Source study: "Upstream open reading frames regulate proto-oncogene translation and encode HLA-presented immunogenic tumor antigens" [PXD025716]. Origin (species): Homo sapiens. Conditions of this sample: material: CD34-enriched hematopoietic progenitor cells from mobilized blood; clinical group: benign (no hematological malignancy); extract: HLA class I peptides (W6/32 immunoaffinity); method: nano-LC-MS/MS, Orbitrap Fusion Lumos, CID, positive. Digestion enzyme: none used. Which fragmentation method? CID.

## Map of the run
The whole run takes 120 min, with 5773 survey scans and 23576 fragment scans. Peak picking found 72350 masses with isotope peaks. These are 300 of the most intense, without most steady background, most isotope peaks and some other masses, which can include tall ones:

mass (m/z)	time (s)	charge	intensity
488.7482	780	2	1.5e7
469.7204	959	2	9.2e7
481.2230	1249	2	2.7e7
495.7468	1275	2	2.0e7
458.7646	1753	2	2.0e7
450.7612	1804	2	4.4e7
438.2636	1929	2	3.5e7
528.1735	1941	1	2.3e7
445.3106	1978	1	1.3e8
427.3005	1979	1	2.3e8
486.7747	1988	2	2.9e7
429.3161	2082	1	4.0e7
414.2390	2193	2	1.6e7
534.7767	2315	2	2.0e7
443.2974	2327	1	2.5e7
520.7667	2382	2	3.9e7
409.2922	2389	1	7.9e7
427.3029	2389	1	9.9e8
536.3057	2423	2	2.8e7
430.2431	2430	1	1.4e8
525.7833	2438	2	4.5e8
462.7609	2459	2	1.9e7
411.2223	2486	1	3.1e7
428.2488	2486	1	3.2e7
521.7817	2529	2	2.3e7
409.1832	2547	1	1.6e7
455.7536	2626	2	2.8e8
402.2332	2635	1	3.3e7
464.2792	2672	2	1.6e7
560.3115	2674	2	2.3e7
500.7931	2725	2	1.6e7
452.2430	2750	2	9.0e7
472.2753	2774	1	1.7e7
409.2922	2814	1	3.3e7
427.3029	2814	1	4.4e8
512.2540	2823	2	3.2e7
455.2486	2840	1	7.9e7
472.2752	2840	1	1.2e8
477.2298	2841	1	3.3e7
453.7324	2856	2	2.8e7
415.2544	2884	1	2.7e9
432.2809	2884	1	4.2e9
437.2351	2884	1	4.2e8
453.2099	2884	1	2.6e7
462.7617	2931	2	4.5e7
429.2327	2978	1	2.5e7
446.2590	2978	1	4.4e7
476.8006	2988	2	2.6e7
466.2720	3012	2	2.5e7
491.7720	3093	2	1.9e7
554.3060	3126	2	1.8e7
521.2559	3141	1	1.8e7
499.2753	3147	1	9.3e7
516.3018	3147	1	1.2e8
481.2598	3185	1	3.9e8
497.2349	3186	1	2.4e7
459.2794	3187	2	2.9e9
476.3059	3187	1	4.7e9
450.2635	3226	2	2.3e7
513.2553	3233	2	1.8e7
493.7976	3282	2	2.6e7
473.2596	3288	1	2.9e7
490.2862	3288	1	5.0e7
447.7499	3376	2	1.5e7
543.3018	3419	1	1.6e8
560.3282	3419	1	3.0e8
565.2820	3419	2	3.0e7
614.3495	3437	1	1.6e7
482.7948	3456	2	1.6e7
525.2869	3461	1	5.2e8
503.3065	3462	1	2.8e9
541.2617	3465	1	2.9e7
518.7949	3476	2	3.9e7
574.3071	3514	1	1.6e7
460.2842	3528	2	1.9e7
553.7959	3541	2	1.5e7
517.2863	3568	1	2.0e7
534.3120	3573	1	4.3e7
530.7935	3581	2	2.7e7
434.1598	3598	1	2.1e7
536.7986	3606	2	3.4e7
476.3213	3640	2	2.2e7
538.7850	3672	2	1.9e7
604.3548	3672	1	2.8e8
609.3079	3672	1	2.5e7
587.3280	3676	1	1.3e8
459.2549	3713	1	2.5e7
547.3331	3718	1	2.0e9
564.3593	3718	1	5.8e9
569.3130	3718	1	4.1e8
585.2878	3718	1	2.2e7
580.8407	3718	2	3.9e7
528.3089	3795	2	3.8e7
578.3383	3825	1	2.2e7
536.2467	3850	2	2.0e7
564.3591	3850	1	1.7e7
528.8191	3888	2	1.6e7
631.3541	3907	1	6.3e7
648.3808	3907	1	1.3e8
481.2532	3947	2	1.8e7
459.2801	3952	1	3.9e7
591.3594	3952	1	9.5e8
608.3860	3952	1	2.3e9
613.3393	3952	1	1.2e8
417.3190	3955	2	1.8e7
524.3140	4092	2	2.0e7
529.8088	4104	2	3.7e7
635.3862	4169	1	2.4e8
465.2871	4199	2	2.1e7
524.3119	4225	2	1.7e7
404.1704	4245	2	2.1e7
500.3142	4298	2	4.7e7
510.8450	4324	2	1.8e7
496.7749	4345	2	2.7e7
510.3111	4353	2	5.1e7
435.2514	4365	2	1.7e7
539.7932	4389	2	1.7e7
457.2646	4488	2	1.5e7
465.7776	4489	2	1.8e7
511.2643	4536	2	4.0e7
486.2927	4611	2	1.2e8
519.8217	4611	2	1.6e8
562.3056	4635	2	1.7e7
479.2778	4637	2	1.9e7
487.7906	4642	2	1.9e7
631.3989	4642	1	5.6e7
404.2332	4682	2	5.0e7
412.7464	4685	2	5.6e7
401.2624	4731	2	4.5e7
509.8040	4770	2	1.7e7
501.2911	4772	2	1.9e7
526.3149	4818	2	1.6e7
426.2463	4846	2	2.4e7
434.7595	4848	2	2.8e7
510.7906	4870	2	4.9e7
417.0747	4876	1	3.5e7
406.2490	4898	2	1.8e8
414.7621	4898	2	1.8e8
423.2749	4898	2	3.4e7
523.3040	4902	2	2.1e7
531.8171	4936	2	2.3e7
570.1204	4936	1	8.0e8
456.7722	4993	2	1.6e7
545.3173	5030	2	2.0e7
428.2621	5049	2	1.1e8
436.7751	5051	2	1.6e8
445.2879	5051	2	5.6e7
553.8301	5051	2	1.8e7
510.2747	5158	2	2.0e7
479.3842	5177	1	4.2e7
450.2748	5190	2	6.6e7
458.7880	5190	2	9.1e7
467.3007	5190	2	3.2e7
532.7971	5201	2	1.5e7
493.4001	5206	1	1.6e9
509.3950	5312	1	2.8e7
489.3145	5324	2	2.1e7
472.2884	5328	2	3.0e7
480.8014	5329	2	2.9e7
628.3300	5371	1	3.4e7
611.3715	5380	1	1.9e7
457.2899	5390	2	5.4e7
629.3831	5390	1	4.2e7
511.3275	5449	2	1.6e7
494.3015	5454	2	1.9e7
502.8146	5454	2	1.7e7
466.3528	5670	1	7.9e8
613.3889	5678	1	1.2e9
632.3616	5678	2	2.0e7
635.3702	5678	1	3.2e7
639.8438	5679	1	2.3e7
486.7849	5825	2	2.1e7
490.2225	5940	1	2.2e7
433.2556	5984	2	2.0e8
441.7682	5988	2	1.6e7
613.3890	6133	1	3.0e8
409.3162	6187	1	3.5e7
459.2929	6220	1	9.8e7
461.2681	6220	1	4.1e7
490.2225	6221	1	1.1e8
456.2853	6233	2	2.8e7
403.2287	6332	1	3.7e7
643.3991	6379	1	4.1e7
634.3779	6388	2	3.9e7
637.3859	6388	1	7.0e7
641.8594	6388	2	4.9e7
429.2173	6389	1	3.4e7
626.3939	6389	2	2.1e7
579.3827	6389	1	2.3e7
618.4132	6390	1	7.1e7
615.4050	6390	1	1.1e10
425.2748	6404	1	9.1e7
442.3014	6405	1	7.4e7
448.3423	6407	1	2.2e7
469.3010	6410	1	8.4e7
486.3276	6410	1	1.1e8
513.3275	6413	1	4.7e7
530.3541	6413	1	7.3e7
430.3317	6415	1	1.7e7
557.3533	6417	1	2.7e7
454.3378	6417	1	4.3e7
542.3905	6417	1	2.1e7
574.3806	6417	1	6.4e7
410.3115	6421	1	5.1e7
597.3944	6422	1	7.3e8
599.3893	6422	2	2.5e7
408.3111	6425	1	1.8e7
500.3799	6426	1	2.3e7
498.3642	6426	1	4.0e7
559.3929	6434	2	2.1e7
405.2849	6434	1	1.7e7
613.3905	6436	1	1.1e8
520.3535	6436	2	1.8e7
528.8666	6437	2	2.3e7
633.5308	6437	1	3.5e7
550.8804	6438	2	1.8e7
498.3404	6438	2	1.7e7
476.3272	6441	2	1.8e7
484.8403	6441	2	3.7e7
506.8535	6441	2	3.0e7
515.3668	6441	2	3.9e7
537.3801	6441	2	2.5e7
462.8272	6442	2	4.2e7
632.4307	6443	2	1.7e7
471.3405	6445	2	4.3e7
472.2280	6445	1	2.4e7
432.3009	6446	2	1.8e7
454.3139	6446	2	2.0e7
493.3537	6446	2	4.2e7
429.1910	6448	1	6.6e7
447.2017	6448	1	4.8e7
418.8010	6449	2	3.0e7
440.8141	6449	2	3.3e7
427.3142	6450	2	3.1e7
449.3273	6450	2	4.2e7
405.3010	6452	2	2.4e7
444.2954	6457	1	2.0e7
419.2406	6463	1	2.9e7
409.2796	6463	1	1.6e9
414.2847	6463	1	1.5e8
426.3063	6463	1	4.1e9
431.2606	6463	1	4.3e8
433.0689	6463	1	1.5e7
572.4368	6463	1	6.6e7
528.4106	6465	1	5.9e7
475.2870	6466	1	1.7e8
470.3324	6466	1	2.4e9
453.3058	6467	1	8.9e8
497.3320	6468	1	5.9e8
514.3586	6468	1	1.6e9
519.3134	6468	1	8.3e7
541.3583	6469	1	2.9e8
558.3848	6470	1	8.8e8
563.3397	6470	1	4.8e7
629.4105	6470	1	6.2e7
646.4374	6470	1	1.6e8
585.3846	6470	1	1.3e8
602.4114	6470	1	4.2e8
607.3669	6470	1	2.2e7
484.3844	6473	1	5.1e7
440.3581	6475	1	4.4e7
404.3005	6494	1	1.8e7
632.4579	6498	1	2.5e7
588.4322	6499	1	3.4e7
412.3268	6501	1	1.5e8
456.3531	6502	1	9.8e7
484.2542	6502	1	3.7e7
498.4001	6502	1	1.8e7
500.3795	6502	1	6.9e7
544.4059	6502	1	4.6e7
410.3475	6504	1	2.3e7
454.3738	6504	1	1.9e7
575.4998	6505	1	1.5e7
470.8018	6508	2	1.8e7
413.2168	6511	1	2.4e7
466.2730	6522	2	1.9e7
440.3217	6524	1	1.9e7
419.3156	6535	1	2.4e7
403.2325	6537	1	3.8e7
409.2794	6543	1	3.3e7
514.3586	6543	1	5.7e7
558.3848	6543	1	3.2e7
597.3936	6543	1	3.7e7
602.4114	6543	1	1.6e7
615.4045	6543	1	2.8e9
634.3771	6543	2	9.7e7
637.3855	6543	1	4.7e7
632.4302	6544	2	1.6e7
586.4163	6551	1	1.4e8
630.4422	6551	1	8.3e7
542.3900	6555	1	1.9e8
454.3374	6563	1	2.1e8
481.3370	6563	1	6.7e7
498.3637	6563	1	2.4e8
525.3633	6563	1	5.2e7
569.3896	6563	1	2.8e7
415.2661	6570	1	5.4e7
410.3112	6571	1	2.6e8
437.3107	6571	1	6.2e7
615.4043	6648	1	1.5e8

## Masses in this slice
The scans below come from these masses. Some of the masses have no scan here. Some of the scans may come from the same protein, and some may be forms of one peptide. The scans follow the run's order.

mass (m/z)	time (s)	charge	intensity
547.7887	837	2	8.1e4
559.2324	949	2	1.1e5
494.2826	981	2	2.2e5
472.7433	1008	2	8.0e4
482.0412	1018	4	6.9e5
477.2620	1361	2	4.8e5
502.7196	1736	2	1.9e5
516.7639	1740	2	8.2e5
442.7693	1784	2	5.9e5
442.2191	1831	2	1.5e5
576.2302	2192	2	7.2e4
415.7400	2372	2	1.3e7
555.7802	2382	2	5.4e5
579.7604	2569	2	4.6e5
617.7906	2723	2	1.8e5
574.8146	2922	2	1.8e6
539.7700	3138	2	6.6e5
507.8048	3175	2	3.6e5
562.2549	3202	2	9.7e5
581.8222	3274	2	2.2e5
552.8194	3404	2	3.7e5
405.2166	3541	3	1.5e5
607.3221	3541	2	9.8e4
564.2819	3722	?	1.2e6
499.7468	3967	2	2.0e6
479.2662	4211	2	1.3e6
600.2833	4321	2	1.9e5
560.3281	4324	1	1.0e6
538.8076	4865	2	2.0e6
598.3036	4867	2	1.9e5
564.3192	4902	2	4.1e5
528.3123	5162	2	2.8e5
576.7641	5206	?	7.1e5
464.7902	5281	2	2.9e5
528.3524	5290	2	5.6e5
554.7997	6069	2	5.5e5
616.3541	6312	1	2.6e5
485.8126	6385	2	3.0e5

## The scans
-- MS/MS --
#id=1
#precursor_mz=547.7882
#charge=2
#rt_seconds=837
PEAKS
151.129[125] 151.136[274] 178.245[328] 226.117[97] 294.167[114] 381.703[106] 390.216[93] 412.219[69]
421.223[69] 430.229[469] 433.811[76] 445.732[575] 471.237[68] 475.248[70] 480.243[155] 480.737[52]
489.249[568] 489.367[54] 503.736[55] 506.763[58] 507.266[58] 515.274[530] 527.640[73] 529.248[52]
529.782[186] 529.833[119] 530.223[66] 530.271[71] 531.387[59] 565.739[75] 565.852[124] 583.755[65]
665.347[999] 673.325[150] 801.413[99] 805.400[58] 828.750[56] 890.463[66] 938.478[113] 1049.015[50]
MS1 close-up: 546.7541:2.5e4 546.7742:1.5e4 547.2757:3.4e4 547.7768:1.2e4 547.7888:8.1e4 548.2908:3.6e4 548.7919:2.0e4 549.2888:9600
Proposed peptide: HRVSGQPQSV
Assignment confidence: confident
Other candidates: none in contention
Fragment annotation:
* 665.347 = b6
* 445.732 = b8(2+)
* 489.249 = b9(2+)
* 430.229 = y4
* 480.243 = b9-18(2+)
* 294.167 = b2
* 381.703 = b7(2+)
* 801.413 = y8
* 226.117 = int. QP
* 412.219 = y4-18
* 890.463 = b8
* 480.737 = b9-17(2+)

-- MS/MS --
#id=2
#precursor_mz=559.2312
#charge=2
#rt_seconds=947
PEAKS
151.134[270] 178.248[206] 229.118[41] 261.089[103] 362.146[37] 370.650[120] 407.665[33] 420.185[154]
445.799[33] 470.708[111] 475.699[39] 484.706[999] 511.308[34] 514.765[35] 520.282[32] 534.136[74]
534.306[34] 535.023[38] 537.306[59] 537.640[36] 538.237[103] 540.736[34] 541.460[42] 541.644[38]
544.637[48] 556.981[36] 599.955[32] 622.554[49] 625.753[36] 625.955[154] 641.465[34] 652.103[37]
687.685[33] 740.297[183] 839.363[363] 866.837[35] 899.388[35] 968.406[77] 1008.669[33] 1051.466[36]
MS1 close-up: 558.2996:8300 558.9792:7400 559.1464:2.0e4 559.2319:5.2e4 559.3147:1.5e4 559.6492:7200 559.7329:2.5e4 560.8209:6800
Proposed peptide: HREDSDVEM
Assignment confidence: probable
Other candidates: none in contention
Fragment annotation:
* 484.706 = b8(2+)
* 839.363 = b7
* 740.297 = b6
* 420.185 = b7(2+)
* 370.650 = b6(2+)
* 538.237 = b4
* 261.089 = y2-18
* 968.406 = b8
* 229.118 = int. VE
* 475.699 = b8-18(2+)

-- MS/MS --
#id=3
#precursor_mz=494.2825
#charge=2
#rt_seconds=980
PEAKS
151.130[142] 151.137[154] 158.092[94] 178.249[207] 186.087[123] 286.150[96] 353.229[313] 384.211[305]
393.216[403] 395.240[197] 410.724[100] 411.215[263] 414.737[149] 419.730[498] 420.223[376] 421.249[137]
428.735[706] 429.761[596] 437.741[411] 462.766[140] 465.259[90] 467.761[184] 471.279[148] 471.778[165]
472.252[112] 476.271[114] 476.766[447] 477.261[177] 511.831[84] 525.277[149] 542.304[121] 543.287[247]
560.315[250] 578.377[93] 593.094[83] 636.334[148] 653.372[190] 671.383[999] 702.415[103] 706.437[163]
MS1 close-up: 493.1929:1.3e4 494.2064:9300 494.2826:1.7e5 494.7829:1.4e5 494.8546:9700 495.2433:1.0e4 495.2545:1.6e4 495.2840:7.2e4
Proposed peptide: ERVSAKNAL
Assignment confidence: confident
Other candidates: none in contention
Fragment annotation:
* 671.383 = b6
* 428.735 = b8(2+)
* 429.761 = y8(2+)
* 419.730 = b8-18(2+)
* 393.216 = b7(2+)
* 420.223 = b8-17(2+)
* 384.211 = b7-18(2+)
* 543.287 = b5
* 653.372 = b6-18
* 525.277 = b5-18
* 421.249 = y8-17(2+)
* 186.087 = int. NA
* 472.252 = b4
* 702.415 = y7
* 286.150 = b2
* 158.092 = int. NA-28
Further peaks fit a co-eluting peptide: RPVPKGATY (2+), giving b3 353.229, b5 578.377, y6 636.334, b7 706.437

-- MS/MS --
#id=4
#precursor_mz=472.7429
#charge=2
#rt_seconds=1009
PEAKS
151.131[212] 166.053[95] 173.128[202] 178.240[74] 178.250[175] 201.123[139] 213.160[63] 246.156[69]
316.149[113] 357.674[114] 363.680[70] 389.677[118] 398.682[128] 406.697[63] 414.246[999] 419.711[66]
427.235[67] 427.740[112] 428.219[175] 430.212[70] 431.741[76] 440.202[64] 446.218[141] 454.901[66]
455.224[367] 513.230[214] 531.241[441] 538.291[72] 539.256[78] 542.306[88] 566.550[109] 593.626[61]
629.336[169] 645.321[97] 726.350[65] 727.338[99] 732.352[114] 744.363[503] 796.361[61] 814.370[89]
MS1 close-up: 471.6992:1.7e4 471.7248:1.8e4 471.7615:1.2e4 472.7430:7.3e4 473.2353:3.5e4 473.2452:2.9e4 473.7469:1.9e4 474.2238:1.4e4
Proposed peptide: SLDSQPARA
Assignment confidence: confident
Other candidates: none in contention
Fragment annotation:
* 414.246 = y4
* 744.363 = y7
* 531.241 = b5
* 513.230 = b5-18
* 173.128 = a2
* 428.219 = b8(2+)
* 629.336 = y6
* 201.123 = b2
* 316.149 = b3
* 727.338 = y7-17
* 542.306 = y5
* 363.680 = y7-18(2+)
* 246.156 = y2
* 726.350 = y7-18

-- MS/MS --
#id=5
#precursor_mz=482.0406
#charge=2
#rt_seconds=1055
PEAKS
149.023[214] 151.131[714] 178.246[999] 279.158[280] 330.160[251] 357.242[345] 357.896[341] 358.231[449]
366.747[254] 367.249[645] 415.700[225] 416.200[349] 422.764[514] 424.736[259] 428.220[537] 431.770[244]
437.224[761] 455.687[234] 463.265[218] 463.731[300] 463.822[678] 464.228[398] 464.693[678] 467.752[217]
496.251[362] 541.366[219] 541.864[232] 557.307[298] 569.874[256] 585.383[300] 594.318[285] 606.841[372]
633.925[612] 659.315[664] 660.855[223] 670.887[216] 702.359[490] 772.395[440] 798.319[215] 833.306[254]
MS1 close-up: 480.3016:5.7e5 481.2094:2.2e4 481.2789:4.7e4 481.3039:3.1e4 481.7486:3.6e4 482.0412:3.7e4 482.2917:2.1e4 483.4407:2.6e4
Proposed peptide: not identified

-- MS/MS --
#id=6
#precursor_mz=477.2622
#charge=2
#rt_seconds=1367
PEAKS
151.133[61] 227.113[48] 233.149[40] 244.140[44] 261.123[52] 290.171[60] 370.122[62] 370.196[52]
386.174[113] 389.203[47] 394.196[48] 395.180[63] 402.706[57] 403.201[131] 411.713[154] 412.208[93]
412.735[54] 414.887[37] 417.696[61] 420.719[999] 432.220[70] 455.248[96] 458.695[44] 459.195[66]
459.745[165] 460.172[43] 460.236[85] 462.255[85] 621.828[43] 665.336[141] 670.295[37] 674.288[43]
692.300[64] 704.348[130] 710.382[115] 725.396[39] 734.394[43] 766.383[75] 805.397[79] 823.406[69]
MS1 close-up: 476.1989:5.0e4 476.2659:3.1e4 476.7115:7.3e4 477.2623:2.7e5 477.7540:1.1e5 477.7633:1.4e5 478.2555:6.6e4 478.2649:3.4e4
Proposed peptide: SRSAHVPSL
Assignment confidence: unlikely
Other candidates: none in contention
Fragment annotation:
* 411.713 = b8(2+)
* 403.201 = b8-17(2+)
* 710.382 = y7
* 805.397 = b8-17
* 402.706 = b8-18(2+)
* 227.113 = b2-17
* 244.140 = b2

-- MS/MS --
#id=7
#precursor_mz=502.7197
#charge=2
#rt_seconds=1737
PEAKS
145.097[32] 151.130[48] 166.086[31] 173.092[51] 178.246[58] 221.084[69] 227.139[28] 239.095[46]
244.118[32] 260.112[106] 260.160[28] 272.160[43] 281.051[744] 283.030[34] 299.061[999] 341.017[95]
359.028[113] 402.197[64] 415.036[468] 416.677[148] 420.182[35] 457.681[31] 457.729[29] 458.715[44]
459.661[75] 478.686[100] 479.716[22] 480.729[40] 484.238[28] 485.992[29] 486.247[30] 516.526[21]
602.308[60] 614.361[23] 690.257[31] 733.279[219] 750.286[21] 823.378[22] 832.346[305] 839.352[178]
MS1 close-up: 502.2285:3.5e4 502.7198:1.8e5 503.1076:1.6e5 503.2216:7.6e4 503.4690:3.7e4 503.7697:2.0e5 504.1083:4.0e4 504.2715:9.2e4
Proposed peptide: TAVGDHEEF
Assignment confidence: probable
Other candidates: none in contention
Fragment annotation:
* 832.346 = y7
* 733.279 = y6
* 839.352 = b8
* 416.677 = y7(2+)
* 173.092 = b2
* 272.160 = b3
* 420.182 = b8(2+)
* 145.097 = a2
* 166.086 = y1

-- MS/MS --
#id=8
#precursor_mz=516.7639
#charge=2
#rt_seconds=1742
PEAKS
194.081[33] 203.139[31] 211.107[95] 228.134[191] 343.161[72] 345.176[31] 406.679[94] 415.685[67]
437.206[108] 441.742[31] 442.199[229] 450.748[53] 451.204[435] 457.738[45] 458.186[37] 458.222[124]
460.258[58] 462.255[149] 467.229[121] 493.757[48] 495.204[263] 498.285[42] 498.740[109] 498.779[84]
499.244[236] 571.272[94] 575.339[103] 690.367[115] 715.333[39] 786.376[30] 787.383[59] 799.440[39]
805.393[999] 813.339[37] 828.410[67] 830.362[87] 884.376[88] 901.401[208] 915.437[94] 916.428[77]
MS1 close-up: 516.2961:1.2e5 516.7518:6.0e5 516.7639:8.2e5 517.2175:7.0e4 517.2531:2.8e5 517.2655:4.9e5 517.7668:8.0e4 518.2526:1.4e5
Proposed peptide: VQDDIKESV
Assignment confidence: confident
Other candidates: none in contention
Fragment annotation:
* 805.393 = y7
* 228.134 = b2
* 462.255 = y4
* 458.222 = b8(2+)
* 467.229 = y8(2+)
* 690.367 = y6
* 575.339 = y5
* 211.107 = b2-17
* 915.437 = b8
* 571.272 = b5
* 916.428 = y8-17
* 343.161 = b3
* 828.410 = b7
* 787.383 = y7-18
* 458.186 = b4
* 345.176 = int. KES

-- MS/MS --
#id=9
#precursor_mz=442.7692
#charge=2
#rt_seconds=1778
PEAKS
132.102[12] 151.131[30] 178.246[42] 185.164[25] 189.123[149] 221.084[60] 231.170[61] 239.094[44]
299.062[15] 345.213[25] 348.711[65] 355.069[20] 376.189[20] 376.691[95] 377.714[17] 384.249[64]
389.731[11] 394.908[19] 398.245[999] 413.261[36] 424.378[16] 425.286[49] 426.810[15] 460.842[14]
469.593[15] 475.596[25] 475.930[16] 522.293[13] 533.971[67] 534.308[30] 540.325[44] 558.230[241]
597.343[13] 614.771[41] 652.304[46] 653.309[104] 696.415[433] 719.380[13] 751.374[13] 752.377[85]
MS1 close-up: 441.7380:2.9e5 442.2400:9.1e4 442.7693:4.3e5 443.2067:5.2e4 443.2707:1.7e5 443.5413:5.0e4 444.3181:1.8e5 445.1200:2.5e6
Proposed peptide: NRAVVGVVA
Assignment confidence: confident
Other candidates: none in contention
Fragment annotation:
* 398.245 = b8(2+)
* 696.415 = b7
* 189.123 = y2
* 348.711 = b7(2+)
* 540.325 = b5
* 345.213 = y4
* 597.343 = b6
* 389.731 = b8-17(2+)

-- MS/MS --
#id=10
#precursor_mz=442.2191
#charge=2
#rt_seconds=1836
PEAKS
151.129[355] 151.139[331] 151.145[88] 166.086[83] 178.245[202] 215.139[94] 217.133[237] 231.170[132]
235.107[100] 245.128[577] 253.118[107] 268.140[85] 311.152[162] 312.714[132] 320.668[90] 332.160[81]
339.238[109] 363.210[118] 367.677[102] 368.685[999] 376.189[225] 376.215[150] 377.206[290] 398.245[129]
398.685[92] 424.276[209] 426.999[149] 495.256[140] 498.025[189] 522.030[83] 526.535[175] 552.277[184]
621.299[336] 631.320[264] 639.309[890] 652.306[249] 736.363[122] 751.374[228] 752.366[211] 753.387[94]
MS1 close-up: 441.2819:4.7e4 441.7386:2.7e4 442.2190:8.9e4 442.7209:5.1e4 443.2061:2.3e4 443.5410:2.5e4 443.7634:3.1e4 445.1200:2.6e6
Proposed peptide: FPSGGGKSF
Assignment confidence: confident
Other candidates: none in contention
Fragment annotation:
* 368.685 = y8(2+)
* 639.309 = y7
* 245.128 = b2
* 621.299 = y7-18
* 631.320 = b7
* 217.133 = a2
* 552.277 = y6
* 311.152 = y7-18(2+)
* 495.256 = y5
* 736.363 = y8
* 253.118 = y2
* 235.107 = y2-18
* 166.086 = y1
* 332.160 = b3

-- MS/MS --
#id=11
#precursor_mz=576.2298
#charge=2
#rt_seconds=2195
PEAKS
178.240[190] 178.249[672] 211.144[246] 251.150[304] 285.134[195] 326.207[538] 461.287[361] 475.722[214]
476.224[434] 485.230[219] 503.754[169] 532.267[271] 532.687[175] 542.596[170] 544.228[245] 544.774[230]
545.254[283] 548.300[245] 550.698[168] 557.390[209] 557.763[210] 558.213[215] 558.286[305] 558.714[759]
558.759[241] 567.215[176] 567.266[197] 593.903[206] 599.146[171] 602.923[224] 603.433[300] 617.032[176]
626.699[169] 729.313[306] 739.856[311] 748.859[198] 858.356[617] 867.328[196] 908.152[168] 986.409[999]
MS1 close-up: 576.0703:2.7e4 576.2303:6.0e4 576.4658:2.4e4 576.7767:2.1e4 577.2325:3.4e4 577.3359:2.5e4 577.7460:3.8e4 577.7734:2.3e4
Proposed peptide: FHWSGNEQM[Oxidation]
Assignment confidence: probable
Other candidates: none in contention
Fragment annotation:
* 986.409 = b8
* 858.356 = b7
* 729.313 = b6
* 867.328 = y7
* 285.134 = b2

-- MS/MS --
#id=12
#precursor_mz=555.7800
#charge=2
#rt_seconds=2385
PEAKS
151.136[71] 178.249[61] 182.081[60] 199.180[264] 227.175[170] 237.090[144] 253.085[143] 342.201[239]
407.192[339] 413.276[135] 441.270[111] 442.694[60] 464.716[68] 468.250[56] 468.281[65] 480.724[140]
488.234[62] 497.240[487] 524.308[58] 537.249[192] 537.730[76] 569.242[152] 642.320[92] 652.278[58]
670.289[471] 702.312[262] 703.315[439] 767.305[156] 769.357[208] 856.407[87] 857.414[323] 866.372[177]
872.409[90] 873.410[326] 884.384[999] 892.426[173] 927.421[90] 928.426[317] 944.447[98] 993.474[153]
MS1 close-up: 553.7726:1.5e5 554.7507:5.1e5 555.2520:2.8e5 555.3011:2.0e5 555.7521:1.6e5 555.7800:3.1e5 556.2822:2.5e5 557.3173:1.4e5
Proposed peptide: LLDKGM[Oxidation]MSTV
Assignment confidence: possible
Other candidates: LLDKGMM[Oxidation]STV, possible
Fragment annotation for the leading candidate:
* 884.384 = y8
* 497.240 = b9(2+)
* 199.180 = a2
* 342.201 = b3
* 769.357 = y7
* 866.372 = y8-18
* 892.426 = b8
* 227.175 = b2
* 993.474 = b9
* 488.234 = b9-18(2+)
* 442.694 = y8(2+)

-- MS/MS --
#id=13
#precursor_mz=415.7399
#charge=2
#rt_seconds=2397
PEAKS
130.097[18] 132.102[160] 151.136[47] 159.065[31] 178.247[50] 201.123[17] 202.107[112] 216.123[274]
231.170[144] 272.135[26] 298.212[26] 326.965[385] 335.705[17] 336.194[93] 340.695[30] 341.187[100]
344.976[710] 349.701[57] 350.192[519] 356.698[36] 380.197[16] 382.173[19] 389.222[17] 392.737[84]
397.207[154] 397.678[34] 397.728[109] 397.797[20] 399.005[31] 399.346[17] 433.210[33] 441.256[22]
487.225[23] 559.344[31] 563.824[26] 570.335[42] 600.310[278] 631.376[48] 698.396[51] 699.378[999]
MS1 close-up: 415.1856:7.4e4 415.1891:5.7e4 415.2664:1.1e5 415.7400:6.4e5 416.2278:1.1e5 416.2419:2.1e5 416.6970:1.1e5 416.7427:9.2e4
Proposed peptide: DRAGSIVL
Assignment confidence: confident
Other candidates: none in contention
Fragment annotation:
* 699.378 = b7
* 350.192 = b7(2+)
* 600.310 = b6
* 132.102 = y1
* 231.170 = y2
* 341.187 = b7-18(2+)
* 559.344 = y6
* 272.135 = b2
* 487.225 = b5
* 201.123 = int. SI

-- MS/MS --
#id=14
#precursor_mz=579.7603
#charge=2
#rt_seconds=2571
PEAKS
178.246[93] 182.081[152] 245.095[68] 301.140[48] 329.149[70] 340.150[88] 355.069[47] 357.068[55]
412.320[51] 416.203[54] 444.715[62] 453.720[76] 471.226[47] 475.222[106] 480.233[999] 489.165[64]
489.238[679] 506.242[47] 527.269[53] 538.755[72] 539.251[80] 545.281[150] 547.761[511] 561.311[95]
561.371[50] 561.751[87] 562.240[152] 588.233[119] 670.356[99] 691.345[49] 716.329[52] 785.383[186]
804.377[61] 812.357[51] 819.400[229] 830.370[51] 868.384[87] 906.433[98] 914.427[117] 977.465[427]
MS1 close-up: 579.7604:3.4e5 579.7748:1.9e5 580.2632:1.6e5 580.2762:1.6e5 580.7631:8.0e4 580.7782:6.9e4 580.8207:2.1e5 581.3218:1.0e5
Proposed peptide: M[Oxidation]PEDVKNFY
Assignment confidence: confident
Other candidates: none in contention
Fragment annotation:
* 547.761 = prec-64(2+)
* 785.383 = y6
* 182.081 = y1
* 588.233 = b5
* 914.427 = y7
* 670.356 = y5
* 329.149 = y2
* 245.095 = b2
* 489.165 = b4
* 716.329 = b6
* 812.357 = b7-18
* 830.370 = b7
* 506.242 = y8(2+)

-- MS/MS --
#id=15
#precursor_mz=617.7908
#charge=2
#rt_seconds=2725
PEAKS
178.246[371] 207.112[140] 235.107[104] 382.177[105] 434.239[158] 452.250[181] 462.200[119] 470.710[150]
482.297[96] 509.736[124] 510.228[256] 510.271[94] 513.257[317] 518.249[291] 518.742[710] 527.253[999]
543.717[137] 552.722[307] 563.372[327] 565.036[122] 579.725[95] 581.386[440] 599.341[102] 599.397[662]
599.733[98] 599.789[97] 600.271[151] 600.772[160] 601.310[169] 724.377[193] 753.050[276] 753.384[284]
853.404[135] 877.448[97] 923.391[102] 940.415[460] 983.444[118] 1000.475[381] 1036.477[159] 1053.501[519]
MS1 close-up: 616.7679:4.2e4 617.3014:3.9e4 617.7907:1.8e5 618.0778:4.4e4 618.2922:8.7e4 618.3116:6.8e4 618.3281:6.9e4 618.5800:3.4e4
Proposed peptide: YAFKDNSNLY
Assignment confidence: probable
Other candidates: FSFKDNSNLY, unlikely
Fragment annotation for the leading candidate:
* 527.253 = b9(2+)
* 518.742 = b9-17(2+)
* 1053.501 = b9
* 940.415 = b8
* 1000.475 = y8
* 518.249 = b9-18(2+)
* 1036.477 = b9-17
* 470.710 = b8(2+)
* 207.112 = a2
* 853.404 = y7
* 462.200 = b8-17(2+)
* 983.444 = y8-17
* 382.177 = b3
* 235.107 = b2
* 923.391 = b8-17
* 510.271 = b4

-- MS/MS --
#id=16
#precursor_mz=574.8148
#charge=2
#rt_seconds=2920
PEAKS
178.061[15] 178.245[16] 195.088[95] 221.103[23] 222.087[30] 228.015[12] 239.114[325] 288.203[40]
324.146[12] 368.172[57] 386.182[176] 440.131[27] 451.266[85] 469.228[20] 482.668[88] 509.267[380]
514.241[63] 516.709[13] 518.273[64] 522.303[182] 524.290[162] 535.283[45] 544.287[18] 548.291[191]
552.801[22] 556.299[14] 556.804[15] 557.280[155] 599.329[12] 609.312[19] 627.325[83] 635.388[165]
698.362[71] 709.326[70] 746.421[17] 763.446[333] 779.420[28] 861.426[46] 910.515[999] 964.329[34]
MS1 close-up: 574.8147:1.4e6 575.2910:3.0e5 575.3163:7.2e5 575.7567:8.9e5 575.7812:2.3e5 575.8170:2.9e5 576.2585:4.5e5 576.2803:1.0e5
Proposed peptide: THFQLAYRL
Assignment confidence: confident
Other candidates: none in contention
Fragment annotation:
* 910.515 = y7
* 509.267 = b8(2+)
* 763.446 = y6
* 239.114 = b2
* 522.303 = y4
* 386.182 = b3
* 635.388 = y5
* 524.290 = y8(2+)
* 451.266 = y3
* 627.325 = b5
* 698.362 = b6
* 514.241 = b4
* 368.172 = b3-18
* 861.426 = b7
* 288.203 = y2
* 221.103 = b2-18
* 609.312 = b5-18
* 746.421 = y6-17
* 599.329 = a5

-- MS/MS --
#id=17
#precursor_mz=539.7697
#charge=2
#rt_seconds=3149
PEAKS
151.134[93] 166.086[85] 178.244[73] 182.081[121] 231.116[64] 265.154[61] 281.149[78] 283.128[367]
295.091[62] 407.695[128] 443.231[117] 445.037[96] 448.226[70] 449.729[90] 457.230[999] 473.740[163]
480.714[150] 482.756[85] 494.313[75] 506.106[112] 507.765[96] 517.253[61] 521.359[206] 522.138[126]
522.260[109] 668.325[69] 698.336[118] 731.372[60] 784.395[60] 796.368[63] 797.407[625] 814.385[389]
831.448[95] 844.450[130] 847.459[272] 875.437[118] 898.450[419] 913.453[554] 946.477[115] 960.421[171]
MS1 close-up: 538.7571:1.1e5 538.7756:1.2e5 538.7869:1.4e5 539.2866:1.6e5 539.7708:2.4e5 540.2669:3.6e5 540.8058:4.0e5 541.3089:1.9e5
Proposed peptide: RPETGSWVF
Assignment confidence: probable
Other candidates: none in contention
Fragment annotation:
* 457.230 = b8(2+)
* 913.453 = b8
* 814.385 = b7
* 407.695 = b7(2+)
* 166.086 = y1
* 448.226 = b8-18(2+)
* 796.368 = b7-18
* 265.154 = y2

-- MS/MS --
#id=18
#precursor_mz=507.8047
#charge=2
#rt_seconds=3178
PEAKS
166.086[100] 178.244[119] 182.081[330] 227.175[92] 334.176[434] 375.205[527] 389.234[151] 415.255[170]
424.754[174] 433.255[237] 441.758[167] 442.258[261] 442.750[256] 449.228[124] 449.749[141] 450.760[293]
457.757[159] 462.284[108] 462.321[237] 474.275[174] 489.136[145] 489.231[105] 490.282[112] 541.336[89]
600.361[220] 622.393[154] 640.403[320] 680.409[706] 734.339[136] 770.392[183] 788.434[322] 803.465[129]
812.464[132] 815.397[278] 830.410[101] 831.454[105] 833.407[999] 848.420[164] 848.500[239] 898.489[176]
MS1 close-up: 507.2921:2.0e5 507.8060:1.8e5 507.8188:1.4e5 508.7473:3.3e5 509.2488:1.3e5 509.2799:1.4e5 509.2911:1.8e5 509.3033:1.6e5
Proposed peptide: ILTNVVPKM
Assignment confidence: confident
Other candidates: none in contention
Fragment annotation:
* 375.205 = y3
* 788.434 = y7
* 640.403 = b6
* 442.750 = y8-17(2+)
* 474.275 = y4
* 622.393 = b6-18
* 227.175 = b2
* 541.336 = b5

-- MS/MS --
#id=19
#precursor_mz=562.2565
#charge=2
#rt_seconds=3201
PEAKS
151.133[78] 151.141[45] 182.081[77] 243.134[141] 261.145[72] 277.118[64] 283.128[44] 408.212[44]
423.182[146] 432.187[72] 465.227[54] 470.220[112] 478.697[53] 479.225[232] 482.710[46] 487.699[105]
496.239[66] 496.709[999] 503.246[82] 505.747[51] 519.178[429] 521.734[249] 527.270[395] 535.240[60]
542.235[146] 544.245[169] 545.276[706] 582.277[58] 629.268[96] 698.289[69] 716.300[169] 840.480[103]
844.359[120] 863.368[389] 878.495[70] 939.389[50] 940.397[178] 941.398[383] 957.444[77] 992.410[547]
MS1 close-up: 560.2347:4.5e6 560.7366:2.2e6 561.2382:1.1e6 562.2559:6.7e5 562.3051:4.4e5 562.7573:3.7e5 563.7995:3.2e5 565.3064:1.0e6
Proposed peptide: HQFESSFEL
Assignment confidence: confident
Other candidates: none in contention
Fragment annotation:
* 496.709 = b8(2+)
* 992.410 = b8
* 863.368 = b7
* 716.300 = b6
* 542.235 = b4
* 423.182 = b7-18(2+)
* 243.134 = y2-18
* 487.699 = b8-18(2+)
* 629.268 = b5
* 432.187 = b7(2+)
* 261.145 = y2
* 698.289 = b6-18
* 277.118 = int. FE
* 582.277 = y5
* 408.212 = y3

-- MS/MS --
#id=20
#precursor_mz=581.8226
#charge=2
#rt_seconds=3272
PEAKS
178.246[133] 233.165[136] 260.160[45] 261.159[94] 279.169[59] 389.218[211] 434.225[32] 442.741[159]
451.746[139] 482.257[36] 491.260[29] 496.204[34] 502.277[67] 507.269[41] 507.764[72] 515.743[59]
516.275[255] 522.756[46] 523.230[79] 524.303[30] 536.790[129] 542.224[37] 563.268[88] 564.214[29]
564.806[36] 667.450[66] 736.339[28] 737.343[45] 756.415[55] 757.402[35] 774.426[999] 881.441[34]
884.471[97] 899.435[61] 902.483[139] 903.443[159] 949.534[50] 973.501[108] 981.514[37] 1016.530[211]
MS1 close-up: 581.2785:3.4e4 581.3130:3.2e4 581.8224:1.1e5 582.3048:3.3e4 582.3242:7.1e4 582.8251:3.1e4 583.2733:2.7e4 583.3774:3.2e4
Proposed peptide: FLQPNRQFL
Assignment confidence: confident
Other candidates: none in contention
Fragment annotation:
* 774.426 = y6
* 516.275 = b8(2+)
* 389.218 = b3
* 442.741 = b7(2+)
* 451.746 = y7(2+)
* 902.483 = y7
* 233.165 = a2
* 884.471 = b7
* 261.159 = b2
* 507.764 = b8-17(2+)
* 279.169 = y2
* 756.415 = b6
* 507.269 = b8-18(2+)
* 757.402 = y6-17
* 434.225 = b7-17(2+)

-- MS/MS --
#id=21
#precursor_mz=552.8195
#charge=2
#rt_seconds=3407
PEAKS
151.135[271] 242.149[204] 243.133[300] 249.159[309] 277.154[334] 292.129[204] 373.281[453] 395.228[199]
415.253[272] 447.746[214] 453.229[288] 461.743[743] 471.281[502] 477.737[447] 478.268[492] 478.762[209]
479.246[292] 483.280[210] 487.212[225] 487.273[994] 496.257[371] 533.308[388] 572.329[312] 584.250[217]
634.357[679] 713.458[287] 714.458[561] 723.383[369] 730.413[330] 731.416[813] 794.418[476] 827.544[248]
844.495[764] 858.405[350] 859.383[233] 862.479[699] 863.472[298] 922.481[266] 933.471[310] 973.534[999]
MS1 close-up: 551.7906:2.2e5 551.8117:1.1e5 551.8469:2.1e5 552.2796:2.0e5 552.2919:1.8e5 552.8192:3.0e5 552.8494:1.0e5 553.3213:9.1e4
Proposed peptide: KLYQTPLEL
Assignment confidence: confident
Other candidates: none in contention
Fragment annotation:
* 973.534 = b8
* 487.273 = b8(2+)
* 731.416 = b6
* 844.495 = b7
* 634.357 = b5
* 471.281 = y4
* 478.268 = b8-18(2+)
* 533.308 = b4
* 572.329 = y5
* 243.133 = y2-18
* 478.762 = b8-17(2+)

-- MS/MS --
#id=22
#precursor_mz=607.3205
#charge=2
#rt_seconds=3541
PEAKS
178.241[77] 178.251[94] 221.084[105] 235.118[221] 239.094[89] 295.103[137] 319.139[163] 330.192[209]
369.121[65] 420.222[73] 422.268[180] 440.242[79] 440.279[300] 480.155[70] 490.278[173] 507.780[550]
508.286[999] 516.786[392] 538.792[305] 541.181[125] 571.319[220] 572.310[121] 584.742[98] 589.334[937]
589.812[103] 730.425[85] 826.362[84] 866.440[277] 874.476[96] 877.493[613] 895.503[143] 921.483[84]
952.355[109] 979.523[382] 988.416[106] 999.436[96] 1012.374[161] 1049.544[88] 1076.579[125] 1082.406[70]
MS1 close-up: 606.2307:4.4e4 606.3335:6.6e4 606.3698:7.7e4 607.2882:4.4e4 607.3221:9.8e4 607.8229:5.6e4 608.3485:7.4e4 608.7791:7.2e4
Proposed peptide: HPLSISIFHY
Assignment confidence: confident
Other candidates: none in contention
Fragment annotation:
* 877.493 = b8-18
* 507.780 = b9-18(2+)
* 516.786 = b9(2+)
* 979.523 = y8
* 538.792 = y9(2+)
* 866.440 = y7
* 235.118 = b2
* 330.192 = b3-18
* 319.139 = y2
* 895.503 = b8
* 1076.579 = y9
* 730.425 = b7-18

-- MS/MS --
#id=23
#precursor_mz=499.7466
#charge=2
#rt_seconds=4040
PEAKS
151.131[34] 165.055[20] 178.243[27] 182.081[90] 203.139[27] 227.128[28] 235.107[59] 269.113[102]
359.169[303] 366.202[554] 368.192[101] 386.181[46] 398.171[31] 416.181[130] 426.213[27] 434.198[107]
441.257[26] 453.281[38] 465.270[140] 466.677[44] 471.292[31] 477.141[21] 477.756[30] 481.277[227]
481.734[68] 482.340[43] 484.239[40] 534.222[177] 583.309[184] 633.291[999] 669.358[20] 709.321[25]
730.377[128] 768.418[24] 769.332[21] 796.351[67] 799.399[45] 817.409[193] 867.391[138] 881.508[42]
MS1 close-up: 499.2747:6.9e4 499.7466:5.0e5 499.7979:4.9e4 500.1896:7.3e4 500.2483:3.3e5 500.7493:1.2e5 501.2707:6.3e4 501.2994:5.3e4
Proposed peptide: SPVEAVFSY
Assignment confidence: confident
Other candidates: none in contention
Fragment annotation:
* 817.409 = b8
* 583.309 = b6
* 416.181 = y3
* 730.377 = b7
* 269.113 = y2
* 182.081 = y1
* 799.399 = b8-18
* 484.239 = b5
* 398.171 = y3-18

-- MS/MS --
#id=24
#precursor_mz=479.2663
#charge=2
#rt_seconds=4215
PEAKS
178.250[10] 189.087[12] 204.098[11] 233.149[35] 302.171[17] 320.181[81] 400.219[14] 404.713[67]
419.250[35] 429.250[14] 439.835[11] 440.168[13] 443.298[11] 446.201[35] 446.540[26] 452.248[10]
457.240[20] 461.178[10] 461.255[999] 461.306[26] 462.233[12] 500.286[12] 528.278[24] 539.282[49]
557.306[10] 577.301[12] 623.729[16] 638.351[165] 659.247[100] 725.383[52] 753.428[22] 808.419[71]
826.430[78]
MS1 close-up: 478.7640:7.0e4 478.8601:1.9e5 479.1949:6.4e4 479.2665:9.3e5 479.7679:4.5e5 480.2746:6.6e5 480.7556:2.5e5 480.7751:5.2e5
Proposed peptide: NPVDIVSTL
Assignment confidence: confident
Other candidates: none in contention
Fragment annotation:
* 638.351 = b6
* 320.181 = y3
* 826.430 = b8
* 808.419 = b8-18
* 725.383 = b7
* 539.282 = b5
* 419.250 = y4
* 233.149 = y2
* 302.171 = y3-18

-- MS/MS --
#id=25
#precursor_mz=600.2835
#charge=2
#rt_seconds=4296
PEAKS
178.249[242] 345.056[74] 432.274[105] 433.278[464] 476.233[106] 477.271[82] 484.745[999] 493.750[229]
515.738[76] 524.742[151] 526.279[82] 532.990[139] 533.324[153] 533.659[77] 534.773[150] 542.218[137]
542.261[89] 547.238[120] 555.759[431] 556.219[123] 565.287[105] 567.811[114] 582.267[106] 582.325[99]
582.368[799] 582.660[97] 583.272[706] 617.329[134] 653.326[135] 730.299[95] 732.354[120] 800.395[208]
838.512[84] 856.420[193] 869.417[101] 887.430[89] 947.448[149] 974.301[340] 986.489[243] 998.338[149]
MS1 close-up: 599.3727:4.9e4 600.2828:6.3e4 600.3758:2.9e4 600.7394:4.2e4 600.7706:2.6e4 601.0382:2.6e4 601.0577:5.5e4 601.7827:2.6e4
Proposed peptide: NLIEFDTNYA
Assignment confidence: probable
Other candidates: none in contention
Fragment annotation:
* 947.448 = b8
* 617.329 = b5
* 732.354 = b6
* 730.299 = y6

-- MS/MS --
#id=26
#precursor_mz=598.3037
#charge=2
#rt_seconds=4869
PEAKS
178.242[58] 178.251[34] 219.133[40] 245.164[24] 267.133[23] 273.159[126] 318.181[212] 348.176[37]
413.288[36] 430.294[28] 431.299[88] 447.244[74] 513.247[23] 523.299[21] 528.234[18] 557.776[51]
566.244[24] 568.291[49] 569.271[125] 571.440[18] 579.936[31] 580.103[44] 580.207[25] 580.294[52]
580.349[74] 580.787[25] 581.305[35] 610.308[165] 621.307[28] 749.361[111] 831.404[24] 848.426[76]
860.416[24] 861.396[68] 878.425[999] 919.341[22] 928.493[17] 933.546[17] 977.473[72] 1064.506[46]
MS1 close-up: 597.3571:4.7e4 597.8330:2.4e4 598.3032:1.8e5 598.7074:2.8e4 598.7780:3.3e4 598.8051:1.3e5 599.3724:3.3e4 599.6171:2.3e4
Proposed peptide: GLFPGNYVESI
Assignment confidence: confident
Other candidates: none in contention
Fragment annotation:
* 878.425 = y8
* 318.181 = b3
* 610.308 = y5
* 569.271 = b6-17
* 749.361 = b7
* 848.426 = b8
* 447.244 = y4
* 977.473 = b9
* 861.396 = y8-17
* 568.291 = b6-18
* 1064.506 = b10
* 219.133 = y2
* 348.176 = y3
* 831.404 = b8-17
* 860.416 = y8-18

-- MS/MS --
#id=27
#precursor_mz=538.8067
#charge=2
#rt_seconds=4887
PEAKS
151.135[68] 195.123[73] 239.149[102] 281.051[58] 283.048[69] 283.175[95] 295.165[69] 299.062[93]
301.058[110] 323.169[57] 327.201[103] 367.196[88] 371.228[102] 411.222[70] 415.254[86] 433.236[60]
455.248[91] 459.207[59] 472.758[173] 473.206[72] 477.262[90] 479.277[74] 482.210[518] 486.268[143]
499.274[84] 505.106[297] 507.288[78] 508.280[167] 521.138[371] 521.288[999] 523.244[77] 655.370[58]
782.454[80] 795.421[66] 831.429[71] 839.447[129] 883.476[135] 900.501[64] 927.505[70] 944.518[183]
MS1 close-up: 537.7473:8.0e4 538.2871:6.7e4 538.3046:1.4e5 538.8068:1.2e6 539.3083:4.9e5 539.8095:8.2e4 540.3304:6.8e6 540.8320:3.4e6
Proposed peptide: no confident match

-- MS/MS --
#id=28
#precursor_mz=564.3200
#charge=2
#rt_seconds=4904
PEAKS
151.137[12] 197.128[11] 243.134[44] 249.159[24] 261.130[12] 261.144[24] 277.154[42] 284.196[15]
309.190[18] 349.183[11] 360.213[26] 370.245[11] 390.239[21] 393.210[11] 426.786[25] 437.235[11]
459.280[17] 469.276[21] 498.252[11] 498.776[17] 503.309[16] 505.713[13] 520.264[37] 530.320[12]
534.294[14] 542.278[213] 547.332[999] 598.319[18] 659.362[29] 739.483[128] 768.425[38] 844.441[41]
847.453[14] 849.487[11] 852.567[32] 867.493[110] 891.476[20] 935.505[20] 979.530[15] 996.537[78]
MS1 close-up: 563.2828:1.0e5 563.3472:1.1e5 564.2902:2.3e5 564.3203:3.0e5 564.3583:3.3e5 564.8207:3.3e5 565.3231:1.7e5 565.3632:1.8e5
Proposed peptide: GLLGQEGLVEI
Assignment confidence: confident
Other candidates: none in contention
Fragment annotation:
* 867.493 = b9
* 996.537 = b10
* 243.134 = y2-18
* 844.441 = y8
* 768.425 = b8
* 659.362 = y6
* 360.213 = y3
* 261.144 = y2
* 469.276 = b5
* 598.319 = b6
* 284.196 = b3
* 530.320 = y5
* 849.487 = b9-18

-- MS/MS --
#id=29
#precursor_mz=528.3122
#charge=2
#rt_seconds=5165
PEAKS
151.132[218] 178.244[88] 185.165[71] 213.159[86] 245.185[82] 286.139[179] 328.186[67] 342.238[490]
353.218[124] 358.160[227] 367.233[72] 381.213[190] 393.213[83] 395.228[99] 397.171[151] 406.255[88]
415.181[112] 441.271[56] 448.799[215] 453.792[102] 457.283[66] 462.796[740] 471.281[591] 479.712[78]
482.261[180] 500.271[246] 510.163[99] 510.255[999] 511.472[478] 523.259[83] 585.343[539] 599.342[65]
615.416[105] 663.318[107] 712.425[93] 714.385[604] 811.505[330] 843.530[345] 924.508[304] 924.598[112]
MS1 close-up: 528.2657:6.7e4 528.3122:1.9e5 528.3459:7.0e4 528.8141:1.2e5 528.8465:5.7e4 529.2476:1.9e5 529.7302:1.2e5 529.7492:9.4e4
Proposed peptide: VLMLQEPLL
Assignment confidence: confident
Other candidates: none in contention
Fragment annotation:
* 714.385 = b6
* 471.281 = y4
* 585.343 = b5
* 342.238 = y3
* 712.425 = y6
* 213.159 = b2
* 245.185 = y2
* 185.165 = a2
* 457.283 = b4
* 599.342 = y5
Further peaks fit a co-eluting peptide: VLDITRLLL (2+), giving b3 328.186, b4 441.271, y5 615.416, b7 811.505, y7 843.530

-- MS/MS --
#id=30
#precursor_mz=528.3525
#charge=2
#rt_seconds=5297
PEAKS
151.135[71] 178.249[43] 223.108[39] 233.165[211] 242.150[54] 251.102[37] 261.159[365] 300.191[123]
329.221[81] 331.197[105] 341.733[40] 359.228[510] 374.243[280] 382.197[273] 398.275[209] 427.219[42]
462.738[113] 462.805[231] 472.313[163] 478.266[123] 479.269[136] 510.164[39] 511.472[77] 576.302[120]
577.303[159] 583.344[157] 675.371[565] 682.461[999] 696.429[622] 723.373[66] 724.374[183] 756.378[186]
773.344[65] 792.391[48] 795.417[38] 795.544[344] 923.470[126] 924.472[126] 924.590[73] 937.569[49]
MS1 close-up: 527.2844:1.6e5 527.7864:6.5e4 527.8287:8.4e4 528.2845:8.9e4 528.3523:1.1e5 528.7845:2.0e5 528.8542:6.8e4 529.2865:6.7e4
Proposed peptide: FLLPLRIAL
Assignment confidence: probable
Other candidates: none in contention
Fragment annotation:
* 682.461 = y6
* 261.159 = b2
* 795.544 = y7
* 374.243 = b3
* 462.805 = b8(2+)
* 233.165 = a2
* 398.275 = y7(2+)
* 341.733 = y6(2+)
Further peaks fit a co-eluting peptide: LLQDIILQV (2+), giving y3 359.228, y4 472.313, b5 583.344, b6 696.429, b8 937.569

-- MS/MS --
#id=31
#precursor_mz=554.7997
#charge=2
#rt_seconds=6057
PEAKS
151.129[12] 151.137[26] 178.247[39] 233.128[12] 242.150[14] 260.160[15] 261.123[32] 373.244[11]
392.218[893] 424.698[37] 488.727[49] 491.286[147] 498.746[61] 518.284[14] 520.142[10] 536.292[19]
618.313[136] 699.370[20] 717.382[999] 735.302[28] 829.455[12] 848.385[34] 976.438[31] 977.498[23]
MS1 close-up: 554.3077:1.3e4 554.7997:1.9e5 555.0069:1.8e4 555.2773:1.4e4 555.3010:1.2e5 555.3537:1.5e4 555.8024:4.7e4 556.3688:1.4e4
Proposed peptide: FLEDLVPYL
Assignment confidence: probable
Other candidates: none in contention
Fragment annotation:
* 717.382 = b6
* 392.218 = y3
* 491.286 = y4
* 618.313 = b5
* 261.123 = int. PY
* 977.498 = b8
* 699.370 = b6-18
* 233.128 = int. PY-28

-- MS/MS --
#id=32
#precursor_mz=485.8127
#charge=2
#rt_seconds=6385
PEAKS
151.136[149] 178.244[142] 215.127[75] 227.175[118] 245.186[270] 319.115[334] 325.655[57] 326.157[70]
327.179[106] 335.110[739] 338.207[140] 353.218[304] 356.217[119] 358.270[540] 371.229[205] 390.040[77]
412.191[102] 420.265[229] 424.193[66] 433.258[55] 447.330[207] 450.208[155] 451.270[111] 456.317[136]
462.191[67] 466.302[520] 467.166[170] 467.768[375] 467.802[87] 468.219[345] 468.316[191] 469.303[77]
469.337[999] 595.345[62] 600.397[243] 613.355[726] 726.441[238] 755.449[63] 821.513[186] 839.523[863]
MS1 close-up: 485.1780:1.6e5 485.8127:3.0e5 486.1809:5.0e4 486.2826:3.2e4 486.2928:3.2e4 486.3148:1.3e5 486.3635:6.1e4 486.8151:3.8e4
Proposed peptide: EKILELLL
Assignment confidence: unlikely
Other candidates: EIKLEILL, unlikely; ALSVIELLL, unlikely; IKELELLL, unlikely
Fragment annotation for the leading candidate:
* 839.523 = b7
* 613.355 = b5
* 358.270 = y3
* 466.302 = b4-18
* 353.218 = b3-18
* 245.186 = y2
* 600.397 = y5
* 726.441 = b6
* 420.265 = b7(2+)
* 371.229 = b3
* 821.513 = b7-18
* 338.207 = int. ILE-18
* 356.217 = int. ILE
* 227.175 = y2-18
* 469.303 = y4-18
* 595.345 = b5-18

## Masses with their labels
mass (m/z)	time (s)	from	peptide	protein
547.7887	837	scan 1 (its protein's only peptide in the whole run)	HRVSGQPQSV	ARFGAP1 (rests on one peptide)
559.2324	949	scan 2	HREDSDVEM	MLH1
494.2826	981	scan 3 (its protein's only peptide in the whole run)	ERVSAKNAL	HSPA1A (rests on one peptide)
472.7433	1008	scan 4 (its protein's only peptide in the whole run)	SLDSQPARA	CARD6 (rests on one peptide)
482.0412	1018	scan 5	unknown	-
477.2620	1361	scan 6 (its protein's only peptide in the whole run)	SRSAHVPSL (only a guess)	ACSS2, if the peptide is right (rests on one peptide)
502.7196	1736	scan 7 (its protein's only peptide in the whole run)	TAVGDHEEF	NCAPH (rests on one peptide)
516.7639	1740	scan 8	VQDDIKESV	ECPAS
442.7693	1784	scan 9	NRAVVGVVA	RPL8
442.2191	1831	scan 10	FPSGGGKSF	STRN3
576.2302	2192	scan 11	FHWSGNEQM[Oxidation]	MAT2B
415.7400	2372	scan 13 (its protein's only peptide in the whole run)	DRAGSIVL	ARPC5 (rests on one peptide)
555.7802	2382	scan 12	LLDKGM[Oxidation]MSTV (site uncertain)	ECPAS
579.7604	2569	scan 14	M[Oxidation]PEDVKNFY	TPGS2
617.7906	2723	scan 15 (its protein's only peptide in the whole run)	YAFKDNSNLY	PRKACB (rests on one peptide)
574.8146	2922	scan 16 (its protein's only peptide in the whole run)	THFQLAYRL	CASP2 (rests on one peptide)
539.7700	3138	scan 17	RPETGSWVF	NUP98
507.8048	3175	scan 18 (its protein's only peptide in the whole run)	ILTNVVPKM	PTER (rests on one peptide)
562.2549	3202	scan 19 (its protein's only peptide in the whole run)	HQFESSFEL	MAP3K5 (rests on one peptide)
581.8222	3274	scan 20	FLQPNRQFL	OAS3
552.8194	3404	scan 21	KLYQTPLEL	NUP98
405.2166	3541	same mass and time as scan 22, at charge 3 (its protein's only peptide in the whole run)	HPLSISIFHY	MAT2A (rests on one peptide)
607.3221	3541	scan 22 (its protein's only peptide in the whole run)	HPLSISIFHY	MAT2A (rests on one peptide)
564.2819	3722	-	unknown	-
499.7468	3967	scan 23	SPVEAVFSY	NUP98
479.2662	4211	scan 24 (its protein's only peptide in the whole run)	NPVDIVSTL	KAT7 (rests on one peptide)
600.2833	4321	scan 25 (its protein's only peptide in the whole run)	NLIEFDTNYA	ARRB2 (rests on one peptide)
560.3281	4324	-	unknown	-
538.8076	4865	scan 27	unknown	-
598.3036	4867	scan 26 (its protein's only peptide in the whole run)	GLFPGNYVESI	ABI1 (or a close relative) (rests on one peptide)
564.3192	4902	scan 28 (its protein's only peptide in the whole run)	GLLGQEGLVEI	PARP10 (rests on one peptide)
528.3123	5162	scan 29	VLMLQEPLL	RPN1
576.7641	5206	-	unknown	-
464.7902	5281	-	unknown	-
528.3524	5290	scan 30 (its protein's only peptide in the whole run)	FLLPLRIAL	GPAT4 (rests on one peptide)
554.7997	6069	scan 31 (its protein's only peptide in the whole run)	FLEDLVPYL	COG8 (rests on one peptide)
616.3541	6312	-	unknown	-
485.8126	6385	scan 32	EKILELLL (only a guess)	-

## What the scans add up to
- Scans 8 and 12: 2 peptides of Proteasome adapter and scaffold protein ECM29 (ECPAS, Q5VYK3). These scans cover residues 1212-1220 and 1258-1267 of its 1845 residues.
- Scans 17, 21 and 23: 3 peptides of Nuclear pore complex protein Nup98-Nup96 (NUP98, P52948). These scans cover residues 867-875, 1213-1221 and 1329-1337 of its 1817 residues.